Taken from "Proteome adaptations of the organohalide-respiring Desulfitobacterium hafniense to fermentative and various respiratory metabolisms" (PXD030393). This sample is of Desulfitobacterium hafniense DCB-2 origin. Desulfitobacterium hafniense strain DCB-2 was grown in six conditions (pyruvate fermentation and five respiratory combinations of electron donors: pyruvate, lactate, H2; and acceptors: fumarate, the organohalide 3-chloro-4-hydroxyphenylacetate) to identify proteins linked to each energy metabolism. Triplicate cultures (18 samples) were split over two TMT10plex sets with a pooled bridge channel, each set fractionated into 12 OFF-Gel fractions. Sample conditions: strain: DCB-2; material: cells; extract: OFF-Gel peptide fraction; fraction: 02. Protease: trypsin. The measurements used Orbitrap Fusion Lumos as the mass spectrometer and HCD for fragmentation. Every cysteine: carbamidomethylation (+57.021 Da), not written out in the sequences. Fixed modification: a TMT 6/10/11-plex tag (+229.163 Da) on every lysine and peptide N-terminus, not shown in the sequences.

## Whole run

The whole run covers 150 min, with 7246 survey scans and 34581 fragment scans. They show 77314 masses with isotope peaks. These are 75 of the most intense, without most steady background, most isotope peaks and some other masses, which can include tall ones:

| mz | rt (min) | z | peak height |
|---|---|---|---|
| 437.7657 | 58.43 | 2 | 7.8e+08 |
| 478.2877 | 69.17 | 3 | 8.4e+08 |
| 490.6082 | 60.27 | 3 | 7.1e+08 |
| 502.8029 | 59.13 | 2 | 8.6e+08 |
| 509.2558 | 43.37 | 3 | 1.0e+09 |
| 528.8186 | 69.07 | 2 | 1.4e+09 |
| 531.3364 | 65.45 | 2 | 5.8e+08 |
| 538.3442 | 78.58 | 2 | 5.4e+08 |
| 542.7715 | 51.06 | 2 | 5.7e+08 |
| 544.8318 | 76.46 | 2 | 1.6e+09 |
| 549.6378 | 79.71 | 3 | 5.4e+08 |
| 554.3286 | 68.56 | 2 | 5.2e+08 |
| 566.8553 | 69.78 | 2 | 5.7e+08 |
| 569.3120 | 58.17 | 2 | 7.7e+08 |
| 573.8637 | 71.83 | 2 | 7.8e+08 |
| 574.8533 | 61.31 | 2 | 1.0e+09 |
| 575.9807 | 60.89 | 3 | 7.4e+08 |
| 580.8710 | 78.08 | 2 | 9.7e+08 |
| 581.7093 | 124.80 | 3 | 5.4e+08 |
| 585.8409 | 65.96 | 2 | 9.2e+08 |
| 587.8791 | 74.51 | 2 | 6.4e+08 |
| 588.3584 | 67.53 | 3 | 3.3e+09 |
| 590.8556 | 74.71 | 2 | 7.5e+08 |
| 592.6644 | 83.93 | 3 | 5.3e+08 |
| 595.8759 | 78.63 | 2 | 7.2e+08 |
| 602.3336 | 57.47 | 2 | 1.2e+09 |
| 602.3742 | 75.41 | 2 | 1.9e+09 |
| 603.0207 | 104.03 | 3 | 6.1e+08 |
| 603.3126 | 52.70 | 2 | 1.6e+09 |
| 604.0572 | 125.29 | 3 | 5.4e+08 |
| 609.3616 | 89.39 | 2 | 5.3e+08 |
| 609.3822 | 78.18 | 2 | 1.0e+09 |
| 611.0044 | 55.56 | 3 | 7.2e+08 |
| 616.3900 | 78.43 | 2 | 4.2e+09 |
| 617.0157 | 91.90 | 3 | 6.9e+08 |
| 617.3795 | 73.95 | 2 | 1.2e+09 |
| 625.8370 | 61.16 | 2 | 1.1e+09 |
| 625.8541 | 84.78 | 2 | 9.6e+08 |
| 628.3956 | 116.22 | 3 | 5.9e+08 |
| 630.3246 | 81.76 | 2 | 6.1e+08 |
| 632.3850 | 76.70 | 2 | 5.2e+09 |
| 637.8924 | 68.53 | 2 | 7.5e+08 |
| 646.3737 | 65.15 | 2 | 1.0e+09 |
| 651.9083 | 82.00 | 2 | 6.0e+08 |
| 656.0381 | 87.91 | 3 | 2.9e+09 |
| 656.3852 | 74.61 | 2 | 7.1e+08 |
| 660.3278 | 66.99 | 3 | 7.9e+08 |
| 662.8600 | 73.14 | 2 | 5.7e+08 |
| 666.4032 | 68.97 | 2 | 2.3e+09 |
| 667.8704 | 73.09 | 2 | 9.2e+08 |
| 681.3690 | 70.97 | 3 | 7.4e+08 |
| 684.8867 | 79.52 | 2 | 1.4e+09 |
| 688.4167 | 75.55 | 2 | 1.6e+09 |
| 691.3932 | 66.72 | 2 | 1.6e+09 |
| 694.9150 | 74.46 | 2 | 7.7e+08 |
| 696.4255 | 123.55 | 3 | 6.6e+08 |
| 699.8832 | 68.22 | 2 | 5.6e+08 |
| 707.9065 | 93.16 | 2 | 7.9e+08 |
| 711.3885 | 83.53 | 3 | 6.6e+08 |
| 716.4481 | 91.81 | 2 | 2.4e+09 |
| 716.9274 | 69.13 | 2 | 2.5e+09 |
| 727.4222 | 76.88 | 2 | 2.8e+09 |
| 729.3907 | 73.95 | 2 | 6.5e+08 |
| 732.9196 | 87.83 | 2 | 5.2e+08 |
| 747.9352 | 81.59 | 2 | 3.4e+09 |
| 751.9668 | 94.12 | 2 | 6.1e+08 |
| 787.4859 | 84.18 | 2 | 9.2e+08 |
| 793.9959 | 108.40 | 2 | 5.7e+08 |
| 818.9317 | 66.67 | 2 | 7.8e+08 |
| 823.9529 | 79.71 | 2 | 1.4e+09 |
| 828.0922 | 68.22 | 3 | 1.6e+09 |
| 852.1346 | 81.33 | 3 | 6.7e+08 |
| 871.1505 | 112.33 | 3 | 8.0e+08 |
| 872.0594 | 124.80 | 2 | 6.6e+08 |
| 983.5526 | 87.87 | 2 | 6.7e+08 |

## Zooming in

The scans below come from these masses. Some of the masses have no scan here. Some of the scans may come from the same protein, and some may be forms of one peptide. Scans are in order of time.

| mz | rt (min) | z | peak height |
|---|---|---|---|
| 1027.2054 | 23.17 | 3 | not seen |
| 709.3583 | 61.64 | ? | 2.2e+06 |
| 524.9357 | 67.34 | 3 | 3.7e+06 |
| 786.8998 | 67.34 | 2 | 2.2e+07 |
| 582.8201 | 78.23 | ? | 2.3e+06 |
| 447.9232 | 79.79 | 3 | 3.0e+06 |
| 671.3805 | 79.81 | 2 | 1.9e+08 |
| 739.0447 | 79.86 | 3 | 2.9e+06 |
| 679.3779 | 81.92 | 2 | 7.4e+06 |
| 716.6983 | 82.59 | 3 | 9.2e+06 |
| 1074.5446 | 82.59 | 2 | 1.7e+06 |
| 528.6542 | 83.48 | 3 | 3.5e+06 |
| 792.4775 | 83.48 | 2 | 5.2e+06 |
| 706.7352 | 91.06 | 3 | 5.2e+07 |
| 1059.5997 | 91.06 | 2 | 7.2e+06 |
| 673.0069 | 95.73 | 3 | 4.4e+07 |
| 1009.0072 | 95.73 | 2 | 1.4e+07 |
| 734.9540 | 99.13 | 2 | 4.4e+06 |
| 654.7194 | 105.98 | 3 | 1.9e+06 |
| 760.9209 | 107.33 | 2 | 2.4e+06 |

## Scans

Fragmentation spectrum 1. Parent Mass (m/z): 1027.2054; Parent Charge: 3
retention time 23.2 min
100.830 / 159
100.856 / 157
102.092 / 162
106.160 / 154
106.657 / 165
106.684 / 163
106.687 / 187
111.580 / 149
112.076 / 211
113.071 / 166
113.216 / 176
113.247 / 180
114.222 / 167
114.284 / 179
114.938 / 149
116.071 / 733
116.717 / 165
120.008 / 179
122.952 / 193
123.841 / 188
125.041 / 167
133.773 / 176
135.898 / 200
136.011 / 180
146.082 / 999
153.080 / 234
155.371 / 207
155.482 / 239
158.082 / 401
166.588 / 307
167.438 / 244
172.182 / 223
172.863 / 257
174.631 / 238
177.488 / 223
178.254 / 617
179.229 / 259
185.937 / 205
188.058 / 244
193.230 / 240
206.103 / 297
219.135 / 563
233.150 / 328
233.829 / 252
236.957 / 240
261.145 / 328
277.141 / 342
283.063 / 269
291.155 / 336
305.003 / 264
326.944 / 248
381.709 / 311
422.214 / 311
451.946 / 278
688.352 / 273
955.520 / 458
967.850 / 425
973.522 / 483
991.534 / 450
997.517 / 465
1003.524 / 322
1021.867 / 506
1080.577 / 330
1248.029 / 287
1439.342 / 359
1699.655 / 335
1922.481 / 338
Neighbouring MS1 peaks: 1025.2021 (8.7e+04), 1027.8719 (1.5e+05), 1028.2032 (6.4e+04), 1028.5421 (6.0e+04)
Candidate peptides: none found

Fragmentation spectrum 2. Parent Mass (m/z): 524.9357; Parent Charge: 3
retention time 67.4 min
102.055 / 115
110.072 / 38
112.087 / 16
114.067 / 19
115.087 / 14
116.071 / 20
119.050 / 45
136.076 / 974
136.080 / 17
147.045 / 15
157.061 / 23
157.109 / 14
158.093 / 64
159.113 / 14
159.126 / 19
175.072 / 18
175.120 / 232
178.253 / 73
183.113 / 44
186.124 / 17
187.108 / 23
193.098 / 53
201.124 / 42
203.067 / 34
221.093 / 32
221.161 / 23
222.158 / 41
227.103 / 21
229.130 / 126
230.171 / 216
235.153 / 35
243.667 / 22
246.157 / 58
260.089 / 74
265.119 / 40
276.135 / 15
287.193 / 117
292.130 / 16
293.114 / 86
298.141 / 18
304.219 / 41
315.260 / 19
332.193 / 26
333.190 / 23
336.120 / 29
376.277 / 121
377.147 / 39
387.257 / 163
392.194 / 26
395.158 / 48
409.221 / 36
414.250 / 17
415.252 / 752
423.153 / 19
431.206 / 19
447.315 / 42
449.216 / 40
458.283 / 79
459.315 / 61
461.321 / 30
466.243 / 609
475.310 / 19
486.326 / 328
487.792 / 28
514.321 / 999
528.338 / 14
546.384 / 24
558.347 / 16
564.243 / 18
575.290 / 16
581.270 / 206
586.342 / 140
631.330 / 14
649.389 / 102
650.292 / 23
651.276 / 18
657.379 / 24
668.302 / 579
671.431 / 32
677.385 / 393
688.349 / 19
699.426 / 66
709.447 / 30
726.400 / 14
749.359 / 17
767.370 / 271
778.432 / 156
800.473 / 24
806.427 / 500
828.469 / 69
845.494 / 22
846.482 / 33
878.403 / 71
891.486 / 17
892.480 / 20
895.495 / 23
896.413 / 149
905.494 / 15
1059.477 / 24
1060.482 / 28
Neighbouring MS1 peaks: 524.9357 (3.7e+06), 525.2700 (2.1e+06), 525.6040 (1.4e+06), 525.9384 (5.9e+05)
Candidate peptides:
1. GQVYEVSDGYAR, probability 0.99
From: Large ribosomal subunit protein bL9 (rplI, B8G0I9)
Marked peaks:
mz,ion
514.321,b3+
136.076,imm(Y)
415.252,b2+
466.243,y4+
668.302,y6+
806.427,b5+
677.385,b4+
486.326,a3+
767.370,y7+
175.120,y1+
230.171,cleaved tag
581.270,y5+
387.257,a2+
778.432,a5+
896.413,y8+
229.130,y2-NH3+
287.193,b1+
102.055,imm(E)
649.389,a4+
293.114,internal YE
260.089,internal SDG
878.403,y8-H2O+
158.093,y1-NH3+
246.157,y2+
193.098,internal GY-CO
265.119,internal YE-CO
449.216,y4-NH3+
409.221,y3+
203.067,internal SD
221.093,internal GY
336.120,internal DGY
1060.482,y9+ M+1
392.194,y3-NH3+
1059.477,y9+
650.292,y6-H2O+
187.108,internal VS
423.153,internal SDGY
651.276,y6-NH3+
175.072,internal SD-CO
564.243,y5-NH3+
749.359,y7-H2O+
292.130,internal GYA
112.087,imm(R-NH3)
905.494,b6+
159.113,internal VS-CO
157.109,y1-H2O+

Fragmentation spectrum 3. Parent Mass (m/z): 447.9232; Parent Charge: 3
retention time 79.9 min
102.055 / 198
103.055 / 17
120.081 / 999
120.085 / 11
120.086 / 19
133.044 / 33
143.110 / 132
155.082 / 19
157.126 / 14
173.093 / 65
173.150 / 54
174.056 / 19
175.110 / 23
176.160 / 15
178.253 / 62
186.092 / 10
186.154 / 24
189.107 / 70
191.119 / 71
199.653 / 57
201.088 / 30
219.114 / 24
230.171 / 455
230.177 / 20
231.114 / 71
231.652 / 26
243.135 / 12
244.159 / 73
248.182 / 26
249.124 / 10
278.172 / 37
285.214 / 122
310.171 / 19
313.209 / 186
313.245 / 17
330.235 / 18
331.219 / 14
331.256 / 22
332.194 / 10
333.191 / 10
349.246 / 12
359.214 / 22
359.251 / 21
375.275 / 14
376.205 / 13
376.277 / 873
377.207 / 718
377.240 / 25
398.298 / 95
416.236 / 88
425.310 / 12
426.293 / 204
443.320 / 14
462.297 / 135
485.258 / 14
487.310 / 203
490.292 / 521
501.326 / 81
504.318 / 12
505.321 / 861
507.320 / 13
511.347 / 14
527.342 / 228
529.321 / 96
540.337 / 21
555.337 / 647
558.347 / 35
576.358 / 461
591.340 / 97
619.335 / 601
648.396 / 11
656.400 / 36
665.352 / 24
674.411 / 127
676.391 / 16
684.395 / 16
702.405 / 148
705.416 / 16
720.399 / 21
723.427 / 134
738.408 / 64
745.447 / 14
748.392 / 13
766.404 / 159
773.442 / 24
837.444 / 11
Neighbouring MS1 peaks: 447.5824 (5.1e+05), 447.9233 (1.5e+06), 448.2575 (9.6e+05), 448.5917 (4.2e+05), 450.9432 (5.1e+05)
Candidate peptides:
1. M(+15.99)LEFAEK, probability 0.99
From: 4Fe-4S ferredoxin-type domain-containing protein (Dhaf_3088, B8G050)
Marked peaks:
mz,ion
120.081,imm(F)
376.277,y1+
505.321,y2+
377.207,b1+
555.337,b3-CH4SO+
619.335,b3+
490.292,b2+
576.358,y3+
230.171,cleaved tag
426.293,b2-CH4SO+
487.310,y2-H2O+
102.055,imm(E)
766.404,b4+
702.405,b4-CH4SO+
462.297,a2+
723.427,y4+
591.340,a3+
244.159,y2-H2O++
191.119,internal FA-CO
173.093,internal AE-CO
738.408,a4+
558.347,y3-H2O+
201.088,internal AE
773.442,b5-CH4SO+
219.114,internal FA
359.251,y1-NH3+
705.416,y4-H2O+
748.392,b4-H2O+
243.135,internal LE
837.444,b5+

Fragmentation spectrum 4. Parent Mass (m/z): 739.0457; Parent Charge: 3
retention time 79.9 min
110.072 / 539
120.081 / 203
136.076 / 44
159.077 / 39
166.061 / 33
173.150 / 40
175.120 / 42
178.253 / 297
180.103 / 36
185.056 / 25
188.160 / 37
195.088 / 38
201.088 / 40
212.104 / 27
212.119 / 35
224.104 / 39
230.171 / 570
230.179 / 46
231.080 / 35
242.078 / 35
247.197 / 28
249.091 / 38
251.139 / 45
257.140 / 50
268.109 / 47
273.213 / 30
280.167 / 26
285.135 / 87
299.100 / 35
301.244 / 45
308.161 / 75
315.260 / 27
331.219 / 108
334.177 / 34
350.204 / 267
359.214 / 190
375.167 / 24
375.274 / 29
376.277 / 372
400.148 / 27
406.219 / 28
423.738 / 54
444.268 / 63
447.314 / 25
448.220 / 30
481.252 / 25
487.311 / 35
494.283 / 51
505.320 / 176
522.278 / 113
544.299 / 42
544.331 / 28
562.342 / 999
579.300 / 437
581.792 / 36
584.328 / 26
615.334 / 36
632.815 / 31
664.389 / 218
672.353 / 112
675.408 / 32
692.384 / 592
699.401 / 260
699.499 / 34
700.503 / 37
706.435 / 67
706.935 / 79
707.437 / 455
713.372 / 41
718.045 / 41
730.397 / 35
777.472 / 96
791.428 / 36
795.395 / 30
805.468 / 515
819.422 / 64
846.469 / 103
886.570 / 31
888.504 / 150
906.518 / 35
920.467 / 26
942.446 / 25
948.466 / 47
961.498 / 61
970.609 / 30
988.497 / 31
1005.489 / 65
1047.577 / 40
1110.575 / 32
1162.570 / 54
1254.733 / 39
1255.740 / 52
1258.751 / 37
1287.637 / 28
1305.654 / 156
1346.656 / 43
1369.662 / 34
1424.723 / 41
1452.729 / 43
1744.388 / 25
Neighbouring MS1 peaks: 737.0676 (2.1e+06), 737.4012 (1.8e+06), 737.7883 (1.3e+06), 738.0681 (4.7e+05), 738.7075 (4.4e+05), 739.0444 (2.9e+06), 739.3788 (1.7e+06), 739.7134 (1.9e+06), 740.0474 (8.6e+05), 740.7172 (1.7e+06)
Candidate peptides:
1. EYGLLM(+15.99)TGGSDFHGEK, probability 0.95
From: PHP domain protein (Dhaf_3099, B8G061)
Marked peaks:
mz,ion
562.342,y3+
692.384,b4+
230.171,cleaved tag
110.072,imm(H)
805.468,b5+
579.300,b3+
376.277,y1+
350.204,y4++
699.401,y4+
664.389,a4+
120.081,imm(F)
359.214,b1+
505.320,y2+
1305.654,b11-CH4SO+
888.504,b6-CH4SO+
522.278,b2+
331.219,a1+
846.469,y5+
777.472,a5+
285.135,internal FH
961.498,y6+
423.738,y5++
1162.570,y9+
494.283,a2+
257.140,internal FH-CO
136.076,imm(Y)
1346.656,y11-CH4SO+
1452.729,b12-CH4SO+
159.077,internal TG
195.088,internal HG
249.091,internal M(+15.99)T
581.792,y9++
487.311,y2-H2O+
231.080,internal M(+15.99)T-H2O
334.177,internal YGL
1369.662,b11+
1110.575,b8+
544.331,y3-H2O+
481.252,y6++

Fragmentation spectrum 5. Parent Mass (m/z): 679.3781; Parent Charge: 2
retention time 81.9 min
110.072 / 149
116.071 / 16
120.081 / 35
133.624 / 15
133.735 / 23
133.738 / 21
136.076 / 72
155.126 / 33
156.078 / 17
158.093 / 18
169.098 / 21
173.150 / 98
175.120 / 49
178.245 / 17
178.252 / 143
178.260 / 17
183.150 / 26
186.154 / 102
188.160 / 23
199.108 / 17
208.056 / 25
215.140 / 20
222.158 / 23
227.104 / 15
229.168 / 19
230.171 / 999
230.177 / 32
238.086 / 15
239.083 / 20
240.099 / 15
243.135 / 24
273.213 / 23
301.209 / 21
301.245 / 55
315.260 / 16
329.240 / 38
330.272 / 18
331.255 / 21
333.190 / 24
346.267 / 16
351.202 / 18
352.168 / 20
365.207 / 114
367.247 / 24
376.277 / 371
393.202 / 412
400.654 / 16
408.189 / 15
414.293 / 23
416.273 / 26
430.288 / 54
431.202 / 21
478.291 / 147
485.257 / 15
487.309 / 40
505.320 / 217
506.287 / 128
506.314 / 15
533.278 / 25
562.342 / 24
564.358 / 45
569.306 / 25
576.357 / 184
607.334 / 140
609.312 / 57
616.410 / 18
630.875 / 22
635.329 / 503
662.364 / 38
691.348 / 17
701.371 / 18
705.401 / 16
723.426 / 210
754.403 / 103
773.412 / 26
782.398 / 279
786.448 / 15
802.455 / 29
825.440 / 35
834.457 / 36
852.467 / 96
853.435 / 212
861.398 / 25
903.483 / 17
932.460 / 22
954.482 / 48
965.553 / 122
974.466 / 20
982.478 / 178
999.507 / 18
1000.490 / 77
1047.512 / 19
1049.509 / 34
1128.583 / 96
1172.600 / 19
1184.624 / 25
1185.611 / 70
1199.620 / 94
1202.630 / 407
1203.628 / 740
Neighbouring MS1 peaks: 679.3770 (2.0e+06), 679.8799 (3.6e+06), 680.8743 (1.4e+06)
Relative to scan 3, this peptide measures about 15.99 Da heavier. Shared peaks include that scan's y1+, y2+, y3+ and y4+. Shifted by that mass: that scan's b1+ to 393.202, b2+ to 506.287, b3+ to 635.329, b4+ to 782.398, b5+ to 853.435.
Candidate peptides:
1. M(+31.99)LEFAEK, probability 0.90
From: 4Fe-4S ferredoxin-type domain-containing protein (Dhaf_3088, B8G050)
Marked peaks:
mz,ion
230.171,cleaved tag
635.329,b3+
393.202,b1+
376.277,y1+
782.398,b4+
505.320,y2+
853.435,b5+
723.426,y4+
576.357,y3+
982.478,b6+
478.291,a2+
607.334,a3+
506.287,b2+
965.553,y6+
365.207,a1+
754.403,a4+
852.467,y5+
954.482,a6+
487.309,y2-H2O+
834.457,y5-H2O+
120.081,imm(F)
825.440,a5+
243.135,internal LE
215.140,internal LE-CO

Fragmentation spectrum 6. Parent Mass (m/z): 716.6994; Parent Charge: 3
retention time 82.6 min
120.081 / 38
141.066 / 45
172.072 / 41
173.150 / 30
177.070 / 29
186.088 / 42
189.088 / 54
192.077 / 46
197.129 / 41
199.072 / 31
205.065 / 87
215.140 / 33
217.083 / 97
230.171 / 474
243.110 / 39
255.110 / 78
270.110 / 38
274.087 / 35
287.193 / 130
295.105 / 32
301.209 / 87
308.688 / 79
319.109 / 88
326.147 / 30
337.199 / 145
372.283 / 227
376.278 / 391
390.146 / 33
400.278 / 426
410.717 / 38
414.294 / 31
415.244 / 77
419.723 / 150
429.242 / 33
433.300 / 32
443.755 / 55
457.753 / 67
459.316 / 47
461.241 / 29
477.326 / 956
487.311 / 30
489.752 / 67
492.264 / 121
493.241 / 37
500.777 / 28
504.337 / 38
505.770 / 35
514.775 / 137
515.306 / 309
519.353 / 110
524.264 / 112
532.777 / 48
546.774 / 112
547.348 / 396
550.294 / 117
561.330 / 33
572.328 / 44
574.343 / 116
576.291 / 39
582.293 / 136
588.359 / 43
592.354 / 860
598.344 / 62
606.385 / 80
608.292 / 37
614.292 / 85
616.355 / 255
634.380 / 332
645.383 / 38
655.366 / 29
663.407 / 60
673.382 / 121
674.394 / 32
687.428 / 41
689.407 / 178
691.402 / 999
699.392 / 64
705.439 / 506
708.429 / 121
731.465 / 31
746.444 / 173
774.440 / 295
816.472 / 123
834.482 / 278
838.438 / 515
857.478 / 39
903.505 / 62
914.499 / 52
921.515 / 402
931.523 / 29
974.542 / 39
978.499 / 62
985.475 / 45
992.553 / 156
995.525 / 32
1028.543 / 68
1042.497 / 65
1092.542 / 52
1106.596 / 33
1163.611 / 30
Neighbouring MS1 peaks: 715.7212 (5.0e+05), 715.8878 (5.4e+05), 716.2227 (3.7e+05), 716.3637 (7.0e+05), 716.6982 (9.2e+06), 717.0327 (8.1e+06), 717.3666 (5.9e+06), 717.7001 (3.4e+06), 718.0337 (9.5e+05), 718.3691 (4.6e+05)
Candidate peptides:
1. GIFSGM(+15.99)M(+15.99)GNASEIDTK, probability 0.99
From: Bacterial Pleckstrin homology domain-containing protein (Dhaf_2968, B8FYR8)
Marked peaks:
mz,ion
691.402,b5+
477.326,y2+
592.354,y3+
838.438,b6+
705.439,y4+
230.171,cleaved tag
400.278,b2+
921.515,y6+
547.348,b3+
376.278,y1+
634.380,b4+
774.440,b6-CH4SO+
834.482,y5+
372.283,a2+
992.553,y7+
287.193,b1+
816.472,y5-H2O+
574.343,y3-H2O+
519.353,a3+
217.083,internal SE
319.109,internal M(+15.99)GN
205.065,internal GM(+15.99)
606.385,a4+
1042.497,b8+
978.499,b8-CH4SO+
903.505,y6-H2O+
663.407,a5+
189.088,internal SE-CO
1092.542,b9-CH4SO+
459.316,y2-H2O+
985.475,b7+
186.088,internal NA
687.428,y4-H2O+
172.072,internal GN
974.542,y7-H2O+
243.110,internal GNA
120.081,imm(F)
390.146,internal M(+15.99)GNA
1106.596,y8+
199.072,internal SE-H2O
1163.611,y9+
177.070,internal GM(+15.99)-CO

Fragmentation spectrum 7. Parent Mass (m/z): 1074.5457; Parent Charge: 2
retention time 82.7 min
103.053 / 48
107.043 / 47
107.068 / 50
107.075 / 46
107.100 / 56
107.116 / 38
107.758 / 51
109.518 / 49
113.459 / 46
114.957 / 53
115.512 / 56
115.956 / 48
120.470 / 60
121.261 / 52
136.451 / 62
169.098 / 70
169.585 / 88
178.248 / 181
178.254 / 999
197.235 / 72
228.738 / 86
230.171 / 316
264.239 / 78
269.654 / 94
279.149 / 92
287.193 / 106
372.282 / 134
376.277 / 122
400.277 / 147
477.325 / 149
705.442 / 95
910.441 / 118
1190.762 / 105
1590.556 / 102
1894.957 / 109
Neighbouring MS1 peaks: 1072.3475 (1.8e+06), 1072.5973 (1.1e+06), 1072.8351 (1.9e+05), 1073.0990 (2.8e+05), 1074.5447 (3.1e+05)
The same neutral mass as scan 6, in a different charge state and at about the same time. Recurring here: that scan's b1+, b2+, y1+, y2+ and y4+.
Candidate peptides:
1. GIFSGM(+15.99)M(+15.99)GNASEIDTK, probability 0.90
From: Bacterial Pleckstrin homology domain-containing protein (Dhaf_2968, B8FYR8)
Marked peaks:
mz,ion
230.171,cleaved tag
477.325,y2+
400.277,b2+
372.282,a2+
376.277,y1+
287.193,b1+
705.442,y4+

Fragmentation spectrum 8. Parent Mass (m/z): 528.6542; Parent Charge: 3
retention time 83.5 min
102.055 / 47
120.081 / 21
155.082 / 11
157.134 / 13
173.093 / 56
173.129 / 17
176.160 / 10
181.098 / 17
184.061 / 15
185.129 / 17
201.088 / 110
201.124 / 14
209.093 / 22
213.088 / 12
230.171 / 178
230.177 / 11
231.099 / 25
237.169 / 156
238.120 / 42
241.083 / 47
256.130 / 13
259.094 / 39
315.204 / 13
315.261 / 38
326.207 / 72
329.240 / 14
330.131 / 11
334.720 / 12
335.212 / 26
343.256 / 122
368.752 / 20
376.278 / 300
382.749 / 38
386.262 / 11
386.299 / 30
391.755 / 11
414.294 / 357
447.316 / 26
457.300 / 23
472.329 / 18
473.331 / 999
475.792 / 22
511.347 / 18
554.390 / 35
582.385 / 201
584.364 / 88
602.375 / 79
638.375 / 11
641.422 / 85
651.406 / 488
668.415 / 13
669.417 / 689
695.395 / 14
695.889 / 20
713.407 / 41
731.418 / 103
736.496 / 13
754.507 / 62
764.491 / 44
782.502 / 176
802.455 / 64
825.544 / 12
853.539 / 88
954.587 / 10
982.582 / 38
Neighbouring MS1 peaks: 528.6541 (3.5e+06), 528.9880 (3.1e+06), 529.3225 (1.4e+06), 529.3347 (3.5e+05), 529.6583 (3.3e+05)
Candidate peptides:
1. LAPASLAEEPK, probability 0.99
From: GTP cyclohydrolase 1 type 2 homolog (Dhaf_4214, B8FTX9)
Marked peaks:
mz,ion
473.331,y2+
669.417,b5+
651.406,b5-H2O+
414.294,b2+
376.278,y1+
582.385,b4+
230.171,cleaved tag
782.502,b6+
237.169,y2++
343.256,b1+
201.088,internal AE
731.418,y4+
853.539,b7+
584.364,y3-H2O+
641.422,a5+
602.375,y3+
802.455,y5+
754.507,a6+
173.093,internal AE-CO
241.083,internal EE-H2O
102.055,imm(E)
764.491,b6-H2O+
238.120,internal PAS-H2O
713.407,y4-H2O+
259.094,internal EE
315.261,a1+
982.582,b8+
554.390,a4+
386.299,a2+
231.099,internal EE-CO
511.347,b3+
173.129,internal SL-CO
185.129,internal LA
201.124,internal SL
157.134,internal LA-CO
256.130,internal PAS
825.544,a7+
330.131,internal AEE
954.587,a8+

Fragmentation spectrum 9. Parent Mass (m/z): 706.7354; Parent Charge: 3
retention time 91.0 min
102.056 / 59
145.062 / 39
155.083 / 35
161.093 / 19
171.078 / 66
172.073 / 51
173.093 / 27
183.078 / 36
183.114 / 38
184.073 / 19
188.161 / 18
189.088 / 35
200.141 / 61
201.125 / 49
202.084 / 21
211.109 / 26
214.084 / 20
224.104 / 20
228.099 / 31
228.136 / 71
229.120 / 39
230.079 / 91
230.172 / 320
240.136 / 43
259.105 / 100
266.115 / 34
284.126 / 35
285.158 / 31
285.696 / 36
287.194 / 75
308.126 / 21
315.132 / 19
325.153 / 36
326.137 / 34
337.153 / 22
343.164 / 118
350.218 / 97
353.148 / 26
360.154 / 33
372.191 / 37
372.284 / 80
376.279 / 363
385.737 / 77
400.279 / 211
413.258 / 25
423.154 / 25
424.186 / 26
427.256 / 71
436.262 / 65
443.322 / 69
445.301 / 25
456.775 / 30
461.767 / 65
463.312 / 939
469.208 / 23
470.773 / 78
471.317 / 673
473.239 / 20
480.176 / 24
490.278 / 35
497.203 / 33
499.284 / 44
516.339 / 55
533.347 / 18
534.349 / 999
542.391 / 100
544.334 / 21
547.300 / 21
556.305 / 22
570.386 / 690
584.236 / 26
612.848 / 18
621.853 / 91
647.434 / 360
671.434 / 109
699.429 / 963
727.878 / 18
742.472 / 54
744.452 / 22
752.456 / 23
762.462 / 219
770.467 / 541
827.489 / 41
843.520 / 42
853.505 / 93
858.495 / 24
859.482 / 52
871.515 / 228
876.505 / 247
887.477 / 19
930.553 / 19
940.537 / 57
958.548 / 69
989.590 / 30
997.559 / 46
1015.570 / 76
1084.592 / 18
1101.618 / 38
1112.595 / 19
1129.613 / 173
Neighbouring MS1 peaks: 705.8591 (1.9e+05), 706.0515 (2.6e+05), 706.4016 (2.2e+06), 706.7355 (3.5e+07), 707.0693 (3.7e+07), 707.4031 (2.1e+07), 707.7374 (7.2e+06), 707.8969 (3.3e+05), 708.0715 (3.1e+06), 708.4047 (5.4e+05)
Candidate peptides:
1. GLAVEATSGNLNDLASK, probability 0.99
From: Large ribosomal subunit protein bL9 (rplI, B8G0I9)
Marked peaks:
mz,ion
534.349,y3+
699.429,b5+
463.312,y2+
570.386,b4+
471.317,b3+
770.467,b6+
376.279,y1+
647.434,y4+
230.172,cleaved tag
876.505,y6+
871.515,b7+
762.462,y5+
400.279,b2+
1129.613,b10+
343.164,internal LND
671.434,a5+
542.391,a4+
259.105,internal SGN
853.505,b7-H2O+
230.079,internal ND
372.284,a2+
1015.570,b9+
287.194,b1+
228.136,internal NL
958.548,b8+
443.322,a3+
171.078,internal TS-H2O
200.141,internal NL-CO
102.056,imm(E)
940.537,b8-H2O+
516.339,y3-H2O+
742.472,a6+
859.482,y6-NH3+
172.073,internal GN
201.125,internal VE-CO
997.559,b9-H2O+
843.520,a7+
145.062,internal SG
229.120,internal VE
1101.618,a10+
372.191,internal SGNL
189.088,internal TS
155.083,internal AT-H2O
360.154,internal TSGN
285.158,internal GNL
989.590,y7+
173.093,internal AT
211.109,internal VE-H2O
445.301,y2-H2O+
858.495,y6-H2O+
752.456,b6-H2O+
744.452,y5-H2O+
202.084,internal ND-CO
1112.595,b10-NH3+
930.553,a8+
161.093,internal TS-CO

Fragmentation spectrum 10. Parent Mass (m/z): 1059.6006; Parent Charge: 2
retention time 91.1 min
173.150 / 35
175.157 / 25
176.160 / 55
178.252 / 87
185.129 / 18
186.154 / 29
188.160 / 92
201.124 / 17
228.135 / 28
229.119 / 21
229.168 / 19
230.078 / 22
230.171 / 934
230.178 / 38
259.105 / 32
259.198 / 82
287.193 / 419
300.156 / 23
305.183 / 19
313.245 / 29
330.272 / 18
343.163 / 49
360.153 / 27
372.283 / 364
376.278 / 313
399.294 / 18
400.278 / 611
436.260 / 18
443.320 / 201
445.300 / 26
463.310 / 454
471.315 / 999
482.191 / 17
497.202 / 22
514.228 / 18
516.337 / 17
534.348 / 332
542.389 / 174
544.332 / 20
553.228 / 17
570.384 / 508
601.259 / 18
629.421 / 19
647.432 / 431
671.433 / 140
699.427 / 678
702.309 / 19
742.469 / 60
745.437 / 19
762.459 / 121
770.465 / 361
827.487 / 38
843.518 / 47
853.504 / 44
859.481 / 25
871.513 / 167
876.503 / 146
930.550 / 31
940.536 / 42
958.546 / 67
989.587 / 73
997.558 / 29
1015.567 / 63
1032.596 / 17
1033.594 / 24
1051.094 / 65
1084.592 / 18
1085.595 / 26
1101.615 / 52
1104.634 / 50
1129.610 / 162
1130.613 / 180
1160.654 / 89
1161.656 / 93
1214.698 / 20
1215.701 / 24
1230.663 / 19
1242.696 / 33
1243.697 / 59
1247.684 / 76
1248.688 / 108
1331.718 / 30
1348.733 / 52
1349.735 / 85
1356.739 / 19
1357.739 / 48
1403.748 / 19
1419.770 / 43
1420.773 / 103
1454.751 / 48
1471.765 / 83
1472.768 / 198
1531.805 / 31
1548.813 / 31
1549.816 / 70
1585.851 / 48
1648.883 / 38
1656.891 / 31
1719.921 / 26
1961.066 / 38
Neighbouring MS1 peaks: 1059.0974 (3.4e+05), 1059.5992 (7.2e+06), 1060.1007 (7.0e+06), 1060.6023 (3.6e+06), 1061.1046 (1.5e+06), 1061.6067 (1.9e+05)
The same neutral mass as scan 9, in a different charge state and at about the same time. The peaks in common include that scan's b10+, y1+, y2+, y3+, y4+, y5+, y6+ and y7+.
Candidate peptides:
1. GLAVEATSGNLNDLASK, probability 0.99
From: Large ribosomal subunit protein bL9 (rplI, B8G0I9)
Marked peaks:
mz,ion
471.315,b3+
230.171,cleaved tag
699.427,b5+
400.278,b2+
570.384,b4+
463.310,y2+
647.432,y4+
287.193,b1+
372.283,a2+
770.465,b6+
534.348,y3+
376.278,y1+
443.320,a3+
1130.613,b10+ M+1
542.389,a4+
871.513,b7+
1129.610,b10+
876.503,y6+
671.433,a5+
762.459,y5+
1248.688,y10+ M+1
1161.656,y9+ M+1
1160.654,y9+
1349.735,y11+ M+1
1471.765,b13+
259.198,a1+
1247.684,y10+
989.587,y7+
958.546,b8+
1051.094,precursor-NH3++
1015.567,b9+
742.469,a6+
1348.733,y11+
1101.615,a10+
343.163,internal LND
1454.751,b13-NH3+
843.518,a7+
853.504,b7-H2O+
1419.770,y12+
940.536,b8-H2O+
1242.696,b11+
259.105,internal SGN
930.550,a8+
1548.813,y13+
1331.718,y11-NH3+
997.558,b9-H2O+
228.135,internal NL
360.153,internal TSGN
445.300,y2-H2O+
859.481,y6-NH3+
1215.701,a11+ M+1
300.156,internal AVE
230.078,internal ND
229.119,internal VE
1214.698,a11+
629.421,y4-H2O+
1230.663,y10-NH3+
745.437,y5-NH3+
1356.739,b12+
185.129,internal LA
516.337,y3-H2O+
201.124,internal VE-CO

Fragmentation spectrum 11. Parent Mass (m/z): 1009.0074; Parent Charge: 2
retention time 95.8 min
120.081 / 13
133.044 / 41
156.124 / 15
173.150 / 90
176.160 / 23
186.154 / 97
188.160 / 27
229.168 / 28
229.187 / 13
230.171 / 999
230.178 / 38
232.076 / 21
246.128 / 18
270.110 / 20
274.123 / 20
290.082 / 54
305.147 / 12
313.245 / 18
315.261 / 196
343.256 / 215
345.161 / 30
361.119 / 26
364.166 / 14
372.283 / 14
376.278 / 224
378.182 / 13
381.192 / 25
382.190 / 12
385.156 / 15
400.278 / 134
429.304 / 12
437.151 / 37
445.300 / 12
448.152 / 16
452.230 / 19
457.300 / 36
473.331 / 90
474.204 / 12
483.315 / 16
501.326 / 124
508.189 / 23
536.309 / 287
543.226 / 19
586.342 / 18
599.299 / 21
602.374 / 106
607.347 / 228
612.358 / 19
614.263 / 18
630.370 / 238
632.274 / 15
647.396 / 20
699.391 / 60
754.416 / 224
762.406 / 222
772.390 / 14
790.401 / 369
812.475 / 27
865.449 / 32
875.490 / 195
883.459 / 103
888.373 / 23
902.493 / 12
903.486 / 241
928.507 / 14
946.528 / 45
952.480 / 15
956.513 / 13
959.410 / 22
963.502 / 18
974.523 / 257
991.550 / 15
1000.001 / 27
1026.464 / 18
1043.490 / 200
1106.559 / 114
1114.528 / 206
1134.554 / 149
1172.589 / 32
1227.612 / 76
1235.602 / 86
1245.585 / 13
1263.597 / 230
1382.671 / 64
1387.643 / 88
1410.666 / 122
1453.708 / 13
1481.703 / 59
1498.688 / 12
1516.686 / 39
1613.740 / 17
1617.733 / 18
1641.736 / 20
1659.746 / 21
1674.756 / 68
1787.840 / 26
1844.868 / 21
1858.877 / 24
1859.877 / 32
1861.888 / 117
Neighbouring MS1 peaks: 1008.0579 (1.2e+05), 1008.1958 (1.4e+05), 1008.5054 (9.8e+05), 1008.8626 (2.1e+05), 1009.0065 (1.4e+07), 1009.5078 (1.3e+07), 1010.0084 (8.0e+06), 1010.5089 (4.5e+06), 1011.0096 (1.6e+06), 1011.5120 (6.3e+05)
Candidate peptides:
1. LGTECLACEFACK, probability 0.99
From: 4Fe-4S ferredoxin-type domain-containing protein (Dhaf_3088, B8G050)
Marked peaks:
mz,ion
230.171,cleaved tag
790.401,b5+
536.309,y2+
974.523,b7+
903.486,b6+
630.370,b4+
1263.597,b9+
607.347,y3+
754.416,y4+
376.278,y1+
762.406,a5+
343.256,b1+
1114.528,y7+
1043.490,y6+
315.261,a1+
875.490,a6+
1134.554,b8+
400.278,b2+
501.326,b3+
1410.666,b10+
1106.559,a8+
602.374,a4+
883.459,y5+
473.331,a3+
1387.643,y9+
1235.602,a9+
1227.612,y8+
1674.756,y12+
1382.671,a10+
1481.703,b11+
290.082,internal EC
946.528,a7+
133.044,imm(C(cam))
1516.686,y10+
437.151,internal CEF
865.449,y5-H2O+
345.161,internal CLA
1000.001,precursor-H2O++
361.119,internal ACE
508.189,internal ACEF
232.076,internal AC
1641.736,b12+
274.123,internal CL
612.358,b4-H2O+
246.128,internal CL-CO
1617.733,y11+
1026.464,y6-NH3+
1613.740,a12+
448.152,internal GTEC
483.315,b3-H2O+
372.283,a2+
772.390,b5-H2O+
1245.585,b9-H2O+
1453.708,a11+
120.081,imm(F)
956.513,b7-H2O+
474.204,internal ECLA
1498.688,y10-H2O+

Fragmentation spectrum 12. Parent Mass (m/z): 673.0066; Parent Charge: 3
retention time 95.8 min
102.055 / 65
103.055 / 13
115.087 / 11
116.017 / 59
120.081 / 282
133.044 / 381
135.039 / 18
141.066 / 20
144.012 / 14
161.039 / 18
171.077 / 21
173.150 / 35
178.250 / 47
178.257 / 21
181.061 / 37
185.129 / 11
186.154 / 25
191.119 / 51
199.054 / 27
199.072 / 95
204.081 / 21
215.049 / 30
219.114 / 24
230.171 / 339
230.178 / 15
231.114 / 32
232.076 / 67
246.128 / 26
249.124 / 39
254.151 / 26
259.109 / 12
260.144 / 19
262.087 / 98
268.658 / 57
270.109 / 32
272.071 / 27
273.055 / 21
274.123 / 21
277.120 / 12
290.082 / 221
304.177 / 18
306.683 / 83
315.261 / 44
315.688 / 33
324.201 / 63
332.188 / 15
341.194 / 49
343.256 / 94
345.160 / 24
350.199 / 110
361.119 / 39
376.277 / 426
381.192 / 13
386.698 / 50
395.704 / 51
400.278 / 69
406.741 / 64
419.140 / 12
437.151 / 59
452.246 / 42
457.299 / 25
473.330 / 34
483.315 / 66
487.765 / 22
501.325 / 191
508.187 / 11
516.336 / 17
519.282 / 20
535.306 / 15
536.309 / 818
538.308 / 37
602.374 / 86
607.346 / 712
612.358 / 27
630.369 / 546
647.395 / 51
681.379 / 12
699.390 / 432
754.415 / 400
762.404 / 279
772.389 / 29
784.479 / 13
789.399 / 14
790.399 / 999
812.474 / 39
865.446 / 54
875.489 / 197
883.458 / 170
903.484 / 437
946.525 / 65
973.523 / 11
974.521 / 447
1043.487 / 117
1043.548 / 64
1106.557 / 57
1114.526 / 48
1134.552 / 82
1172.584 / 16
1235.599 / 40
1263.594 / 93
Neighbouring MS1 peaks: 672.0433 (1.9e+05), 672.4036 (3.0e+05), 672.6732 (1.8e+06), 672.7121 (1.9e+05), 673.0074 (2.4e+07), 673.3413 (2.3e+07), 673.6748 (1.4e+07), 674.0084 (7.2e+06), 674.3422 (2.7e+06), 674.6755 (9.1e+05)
The same neutral mass as scan 11, at another charge and at about the same time. The peaks in common include that scan's b9+, y1+, y2+, y3+, y4+, y5+, y6+ and y7+.
Candidate peptides:
1. LGTECLACEFACK, probability 0.99
From: 4Fe-4S ferredoxin-type domain-containing protein (Dhaf_3088, B8G050)
Marked peaks:
mz,ion
790.399,b5+
536.309,y2+
607.346,y3+
630.369,b4+
974.521,b7+
903.484,b6+
376.277,y1+
754.415,y4+
133.044,imm(C(cam))
230.171,cleaved tag
120.081,imm(F)
762.404,a5+
290.082,internal EC
875.489,a6+
501.325,b3+
883.458,y5+
1043.487,y6+
262.087,internal EC-CO
343.256,b1+
1263.594,b9+
602.374,a4+
1134.552,b8+
400.278,b2+
232.076,internal AC
483.315,b3-H2O+
946.525,a7+
102.055,imm(E)
437.151,internal CEF
1106.557,a8+
268.658,y2++
865.446,y5-H2O+
191.119,internal FA-CO
1114.526,y7+
315.261,a1+
1235.599,a9+
249.124,internal EF-CO
361.119,internal ACE
473.330,a3+
772.389,b5-H2O+
272.071,internal EC-H2O
612.358,b4-H2O+
246.128,internal CL-CO
219.114,internal FA
345.160,internal CLA
274.123,internal CL
204.081,internal AC-CO
519.282,y2-NH3+
260.144,y2-NH3++
304.177,y3++
419.140,internal CEF-H2O
277.120,internal EF
259.109,internal EF-H2O
185.129,internal LA
508.187,internal ACEF

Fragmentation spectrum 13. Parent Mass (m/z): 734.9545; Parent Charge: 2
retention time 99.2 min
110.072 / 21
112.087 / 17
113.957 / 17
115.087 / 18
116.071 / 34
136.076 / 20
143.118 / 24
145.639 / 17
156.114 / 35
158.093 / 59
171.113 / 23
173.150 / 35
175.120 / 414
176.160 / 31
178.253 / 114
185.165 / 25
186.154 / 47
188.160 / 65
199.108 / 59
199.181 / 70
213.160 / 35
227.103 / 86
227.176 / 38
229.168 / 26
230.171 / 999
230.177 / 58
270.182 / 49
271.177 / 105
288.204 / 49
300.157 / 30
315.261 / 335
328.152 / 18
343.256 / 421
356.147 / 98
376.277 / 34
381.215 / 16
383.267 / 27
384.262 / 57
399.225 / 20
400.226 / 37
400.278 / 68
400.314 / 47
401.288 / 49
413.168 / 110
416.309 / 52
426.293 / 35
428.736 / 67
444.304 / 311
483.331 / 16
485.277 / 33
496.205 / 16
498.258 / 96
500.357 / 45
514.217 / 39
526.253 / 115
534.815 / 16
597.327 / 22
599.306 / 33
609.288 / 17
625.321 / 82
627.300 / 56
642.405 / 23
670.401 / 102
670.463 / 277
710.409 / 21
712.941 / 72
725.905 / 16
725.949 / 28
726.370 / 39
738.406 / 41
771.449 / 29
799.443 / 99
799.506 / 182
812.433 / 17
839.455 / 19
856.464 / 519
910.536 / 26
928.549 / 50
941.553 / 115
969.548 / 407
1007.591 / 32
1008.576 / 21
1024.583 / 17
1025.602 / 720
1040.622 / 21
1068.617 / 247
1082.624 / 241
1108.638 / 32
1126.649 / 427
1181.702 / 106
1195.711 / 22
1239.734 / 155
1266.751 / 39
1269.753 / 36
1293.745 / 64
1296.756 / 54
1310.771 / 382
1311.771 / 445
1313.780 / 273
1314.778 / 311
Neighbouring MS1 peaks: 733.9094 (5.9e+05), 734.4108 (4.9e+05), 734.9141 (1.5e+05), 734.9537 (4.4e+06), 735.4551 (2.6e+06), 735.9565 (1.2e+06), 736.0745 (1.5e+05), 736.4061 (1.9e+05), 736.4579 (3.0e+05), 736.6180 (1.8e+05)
Candidate peptides:
1. ITPEEGIVLIR, probability 0.99
From: PHP domain protein (Dhaf_3099, B8G061)
Marked peaks:
mz,ion
230.171,cleaved tag
1025.602,y9+
856.464,b6+
1126.649,y10+
343.256,b1+
175.120,y1+
969.548,b7+
315.261,a1+
444.304,b2+
670.463,y6+
1068.617,b8+
799.506,y7+
526.253,internal PEEGI
941.553,a7+
413.168,internal PEEG
1181.702,b9+
271.177,y2-NH3+
670.401,b4+
799.443,b5+
356.147,internal PEE
227.103,internal PE
625.321,internal PEEGIV
199.181,internal LI-CO
158.093,y1-NH3+
199.108,internal TP
384.262,y3-NH3+
416.309,a2+
928.549,y8+
401.288,y3+
288.204,y2+
270.182,internal GIV
500.357,y4+
227.176,internal LI
426.293,b2-H2O+
213.160,internal IV
1007.591,y9-H2O+
1108.638,y10-H2O+
300.157,internal EGI
771.449,a5+
725.949,precursor-H2O++
383.267,internal GIVL
910.536,y8-H2O+
185.165,internal IV-CO
143.118,internal GI-CO
642.405,a4+
171.113,internal GI
1008.576,y9-NH3+
1040.622,a8+
399.225,internal EGIV
328.152,internal TPE
112.087,imm(R-NH3)
483.331,y4-NH3+

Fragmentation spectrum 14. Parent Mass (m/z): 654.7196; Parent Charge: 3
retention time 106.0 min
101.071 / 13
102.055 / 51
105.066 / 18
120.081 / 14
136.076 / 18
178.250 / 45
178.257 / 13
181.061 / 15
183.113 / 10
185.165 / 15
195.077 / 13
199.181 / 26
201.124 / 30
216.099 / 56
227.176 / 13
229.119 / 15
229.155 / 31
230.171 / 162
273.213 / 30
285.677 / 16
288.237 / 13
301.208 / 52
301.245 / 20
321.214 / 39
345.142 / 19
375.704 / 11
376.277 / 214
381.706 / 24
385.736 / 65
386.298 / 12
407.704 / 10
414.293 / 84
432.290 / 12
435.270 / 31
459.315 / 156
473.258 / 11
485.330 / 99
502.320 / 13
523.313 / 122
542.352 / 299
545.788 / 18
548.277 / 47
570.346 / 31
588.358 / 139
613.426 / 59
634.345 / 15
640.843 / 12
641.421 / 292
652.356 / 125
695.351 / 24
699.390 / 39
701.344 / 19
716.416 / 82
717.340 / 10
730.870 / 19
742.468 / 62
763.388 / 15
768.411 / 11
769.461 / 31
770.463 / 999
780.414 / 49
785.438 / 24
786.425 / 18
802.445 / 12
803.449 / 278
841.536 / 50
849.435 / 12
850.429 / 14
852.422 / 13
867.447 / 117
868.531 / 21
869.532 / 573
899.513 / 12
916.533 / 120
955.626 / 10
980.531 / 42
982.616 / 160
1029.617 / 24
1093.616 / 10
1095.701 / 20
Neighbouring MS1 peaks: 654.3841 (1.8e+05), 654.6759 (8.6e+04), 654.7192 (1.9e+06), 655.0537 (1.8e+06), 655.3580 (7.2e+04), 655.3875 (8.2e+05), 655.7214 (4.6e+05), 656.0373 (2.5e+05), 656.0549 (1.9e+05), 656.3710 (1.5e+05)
Candidate peptides:
1. ALAGVEVIISQEM(+15.99)K, probability 0.99
From: GTP cyclohydrolase 1 type 2 homolog (Dhaf_4214, B8FTX9)
Marked peaks:
mz,ion
770.463,b6+
869.532,b7+
542.352,b4+
641.421,b5+
803.449,y5-CH4SO+
376.277,y1+
230.171,cleaved tag
982.616,b8+
459.315,y2-CH4SO+
588.358,y3-CH4SO+
652.356,y3+
523.313,y2+
916.533,y6-CH4SO+
867.447,y5+
485.330,b3+
414.293,b2+
716.416,y4-CH4SO+
742.468,a6+
613.426,a5+
216.099,internal SQ
301.208,b1+
102.055,imm(E)
841.536,a7+
780.414,y4+
980.531,y6+
201.124,internal IS
273.213,a1+
199.181,internal II-CO
381.706,y4-H2O++
1029.617,y7-CH4SO+
1095.701,b9+
345.142,internal SQE
763.388,y4-NH3+
634.345,y3-H2O+
229.119,internal VE
850.429,y5-NH3+
227.176,internal II
101.071,imm(Q)
386.298,a2+
849.435,y5-H2O+
1093.616,y7+
183.113,internal IS-H2O

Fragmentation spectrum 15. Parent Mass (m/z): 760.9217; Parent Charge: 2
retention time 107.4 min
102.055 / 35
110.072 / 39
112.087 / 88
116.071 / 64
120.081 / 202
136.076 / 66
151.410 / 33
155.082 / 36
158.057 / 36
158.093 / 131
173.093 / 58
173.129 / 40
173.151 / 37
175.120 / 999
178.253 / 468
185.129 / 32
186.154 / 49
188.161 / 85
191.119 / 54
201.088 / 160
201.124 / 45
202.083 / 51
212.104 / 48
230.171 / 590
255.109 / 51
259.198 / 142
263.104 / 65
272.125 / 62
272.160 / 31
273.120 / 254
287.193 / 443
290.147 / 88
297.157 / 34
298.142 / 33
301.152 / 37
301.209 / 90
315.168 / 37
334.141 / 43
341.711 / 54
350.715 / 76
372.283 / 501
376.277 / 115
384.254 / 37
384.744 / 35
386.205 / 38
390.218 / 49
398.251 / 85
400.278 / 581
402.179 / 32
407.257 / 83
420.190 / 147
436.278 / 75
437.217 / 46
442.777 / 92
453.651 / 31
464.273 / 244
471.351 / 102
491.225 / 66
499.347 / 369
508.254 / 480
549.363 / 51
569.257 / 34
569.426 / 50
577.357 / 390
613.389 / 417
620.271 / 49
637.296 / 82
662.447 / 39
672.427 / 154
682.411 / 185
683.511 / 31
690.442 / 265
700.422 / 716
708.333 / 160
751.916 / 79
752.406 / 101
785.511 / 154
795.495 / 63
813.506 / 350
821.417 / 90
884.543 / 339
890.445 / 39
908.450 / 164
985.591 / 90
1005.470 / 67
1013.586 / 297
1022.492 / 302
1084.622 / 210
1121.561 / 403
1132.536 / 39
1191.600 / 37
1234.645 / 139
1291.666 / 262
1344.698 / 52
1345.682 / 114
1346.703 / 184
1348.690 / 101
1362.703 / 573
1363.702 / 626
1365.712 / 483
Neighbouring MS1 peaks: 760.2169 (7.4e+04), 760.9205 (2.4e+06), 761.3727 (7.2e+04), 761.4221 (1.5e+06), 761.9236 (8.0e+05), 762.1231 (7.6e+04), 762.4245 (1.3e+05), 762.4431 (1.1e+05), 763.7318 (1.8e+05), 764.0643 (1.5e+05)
Candidate peptides:
1. GIVNSIAEAFDR, probability 0.99
From: PHP domain protein (Dhaf_3099, B8G061)
Marked peaks:
mz,ion
175.120,y1+
700.422,b5+
230.171,cleaved tag
400.278,b2+
372.283,a2+
508.254,y4+
287.193,b1+
613.389,b4+
1121.561,y10+
499.347,b3+
813.506,b6+
884.543,b7+
1022.492,y9+
1013.586,b8+
273.120,y2-NH3+
1084.622,b9+
120.081,imm(F)
682.411,b5-H2O+
908.450,y8+
708.333,y6+
201.088,internal AE
785.511,a6+
672.427,a5+
420.190,y3-NH3+
259.198,a1+
1234.645,y11+
158.093,y1-NH3+
471.351,a3+
752.406,precursor-NH3++
821.417,y7+
985.591,a8+
290.147,y2+
112.087,imm(R-NH3)
637.296,y5+
751.916,precursor-H2O++
1005.470,y9-NH3+
491.225,y4-NH3+
263.104,internal FD
795.495,b6-H2O+
272.125,internal AEA
173.093,internal AE-CO
202.083,internal NS
620.271,y5-NH3+
437.217,y3+
201.124,internal SI
334.141,internal AFD
173.129,internal SI-CO
890.445,y8-H2O+
386.205,internal NSIA
315.168,internal NSI
301.152,internal VNS
102.055,imm(E)
297.157,internal NSI-H2O
185.129,internal IA
272.160,internal SIA

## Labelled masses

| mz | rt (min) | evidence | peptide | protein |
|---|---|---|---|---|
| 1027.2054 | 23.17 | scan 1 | not assigned | - |
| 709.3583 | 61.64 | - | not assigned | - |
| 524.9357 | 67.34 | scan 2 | GQVYEVSDGYAR | rplI |
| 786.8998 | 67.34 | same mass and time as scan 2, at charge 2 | GQVYEVSDGYAR | rplI |
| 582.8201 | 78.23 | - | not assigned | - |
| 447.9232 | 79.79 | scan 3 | M(+15.99)LEFAEK | 4Fe-4S ferredoxin-type domain-containing protein (B8G050) |
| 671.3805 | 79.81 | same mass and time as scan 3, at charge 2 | M(+15.99)LEFAEK | 4Fe-4S ferredoxin-type domain-containing protein (B8G050) |
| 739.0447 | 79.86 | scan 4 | EYGLLM(+15.99)TGGSDFHGEK | PHP domain protein (B8G061) |
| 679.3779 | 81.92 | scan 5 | M(+31.99)LEFAEK | 4Fe-4S ferredoxin-type domain-containing protein (B8G050) |
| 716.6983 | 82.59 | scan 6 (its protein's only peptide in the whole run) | GIFSGM(+15.99)M(+15.99)GNASEIDTK | Bacterial Pleckstrin homology domain-containing protein (B8FYR8) (rests on one peptide) |
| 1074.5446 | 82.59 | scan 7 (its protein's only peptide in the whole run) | GIFSGM(+15.99)M(+15.99)GNASEIDTK | Bacterial Pleckstrin homology domain-containing protein (B8FYR8) (rests on one peptide) |
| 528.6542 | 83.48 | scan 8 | LAPASLAEEPK | GTP cyclohydrolase 1 type 2 homolog (B8FTX9) |
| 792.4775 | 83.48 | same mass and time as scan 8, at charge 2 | LAPASLAEEPK | GTP cyclohydrolase 1 type 2 homolog (B8FTX9) |
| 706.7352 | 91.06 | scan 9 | GLAVEATSGNLNDLASK | rplI |
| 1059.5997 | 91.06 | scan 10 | GLAVEATSGNLNDLASK | rplI |
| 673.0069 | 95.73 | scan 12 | LGTECLACEFACK | 4Fe-4S ferredoxin-type domain-containing protein (B8G050) |
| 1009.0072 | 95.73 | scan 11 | LGTECLACEFACK | 4Fe-4S ferredoxin-type domain-containing protein (B8G050) |
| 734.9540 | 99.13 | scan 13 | ITPEEGIVLIR | PHP domain protein (B8G061) |
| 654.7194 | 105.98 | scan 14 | ALAGVEVIISQEM(+15.99)K | GTP cyclohydrolase 1 type 2 homolog (B8FTX9) |
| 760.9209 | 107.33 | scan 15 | GIVNSIAEAFDR | PHP domain protein (B8G061) |

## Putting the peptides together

- Scans 2, 9 and 10: 2 peptides of Large ribosomal subunit protein bL9 (rplI, B8G0I9). These scans cover residues 16-27 and 34-50 of its 148 residues.
- Scans 3, 5, 11 and 12: 2 peptides of 4Fe-4S ferredoxin-type domain-containing protein (Dhaf_3088, B8G050). These scans cover residues 1-7 and 59-71 of its 95 residues.
- Scans 4, 13 and 15: 3 peptides of PHP domain protein (Dhaf_3099, B8G061). These scans cover residues 151-162, 177-187 and 239-254 of its 286 residues.
- Scans 8 and 14: 2 peptides of GTP cyclohydrolase 1 type 2 homolog (Dhaf_4214, B8FTX9). These scans cover residues 276-286 and 367-380 of its 388 residues.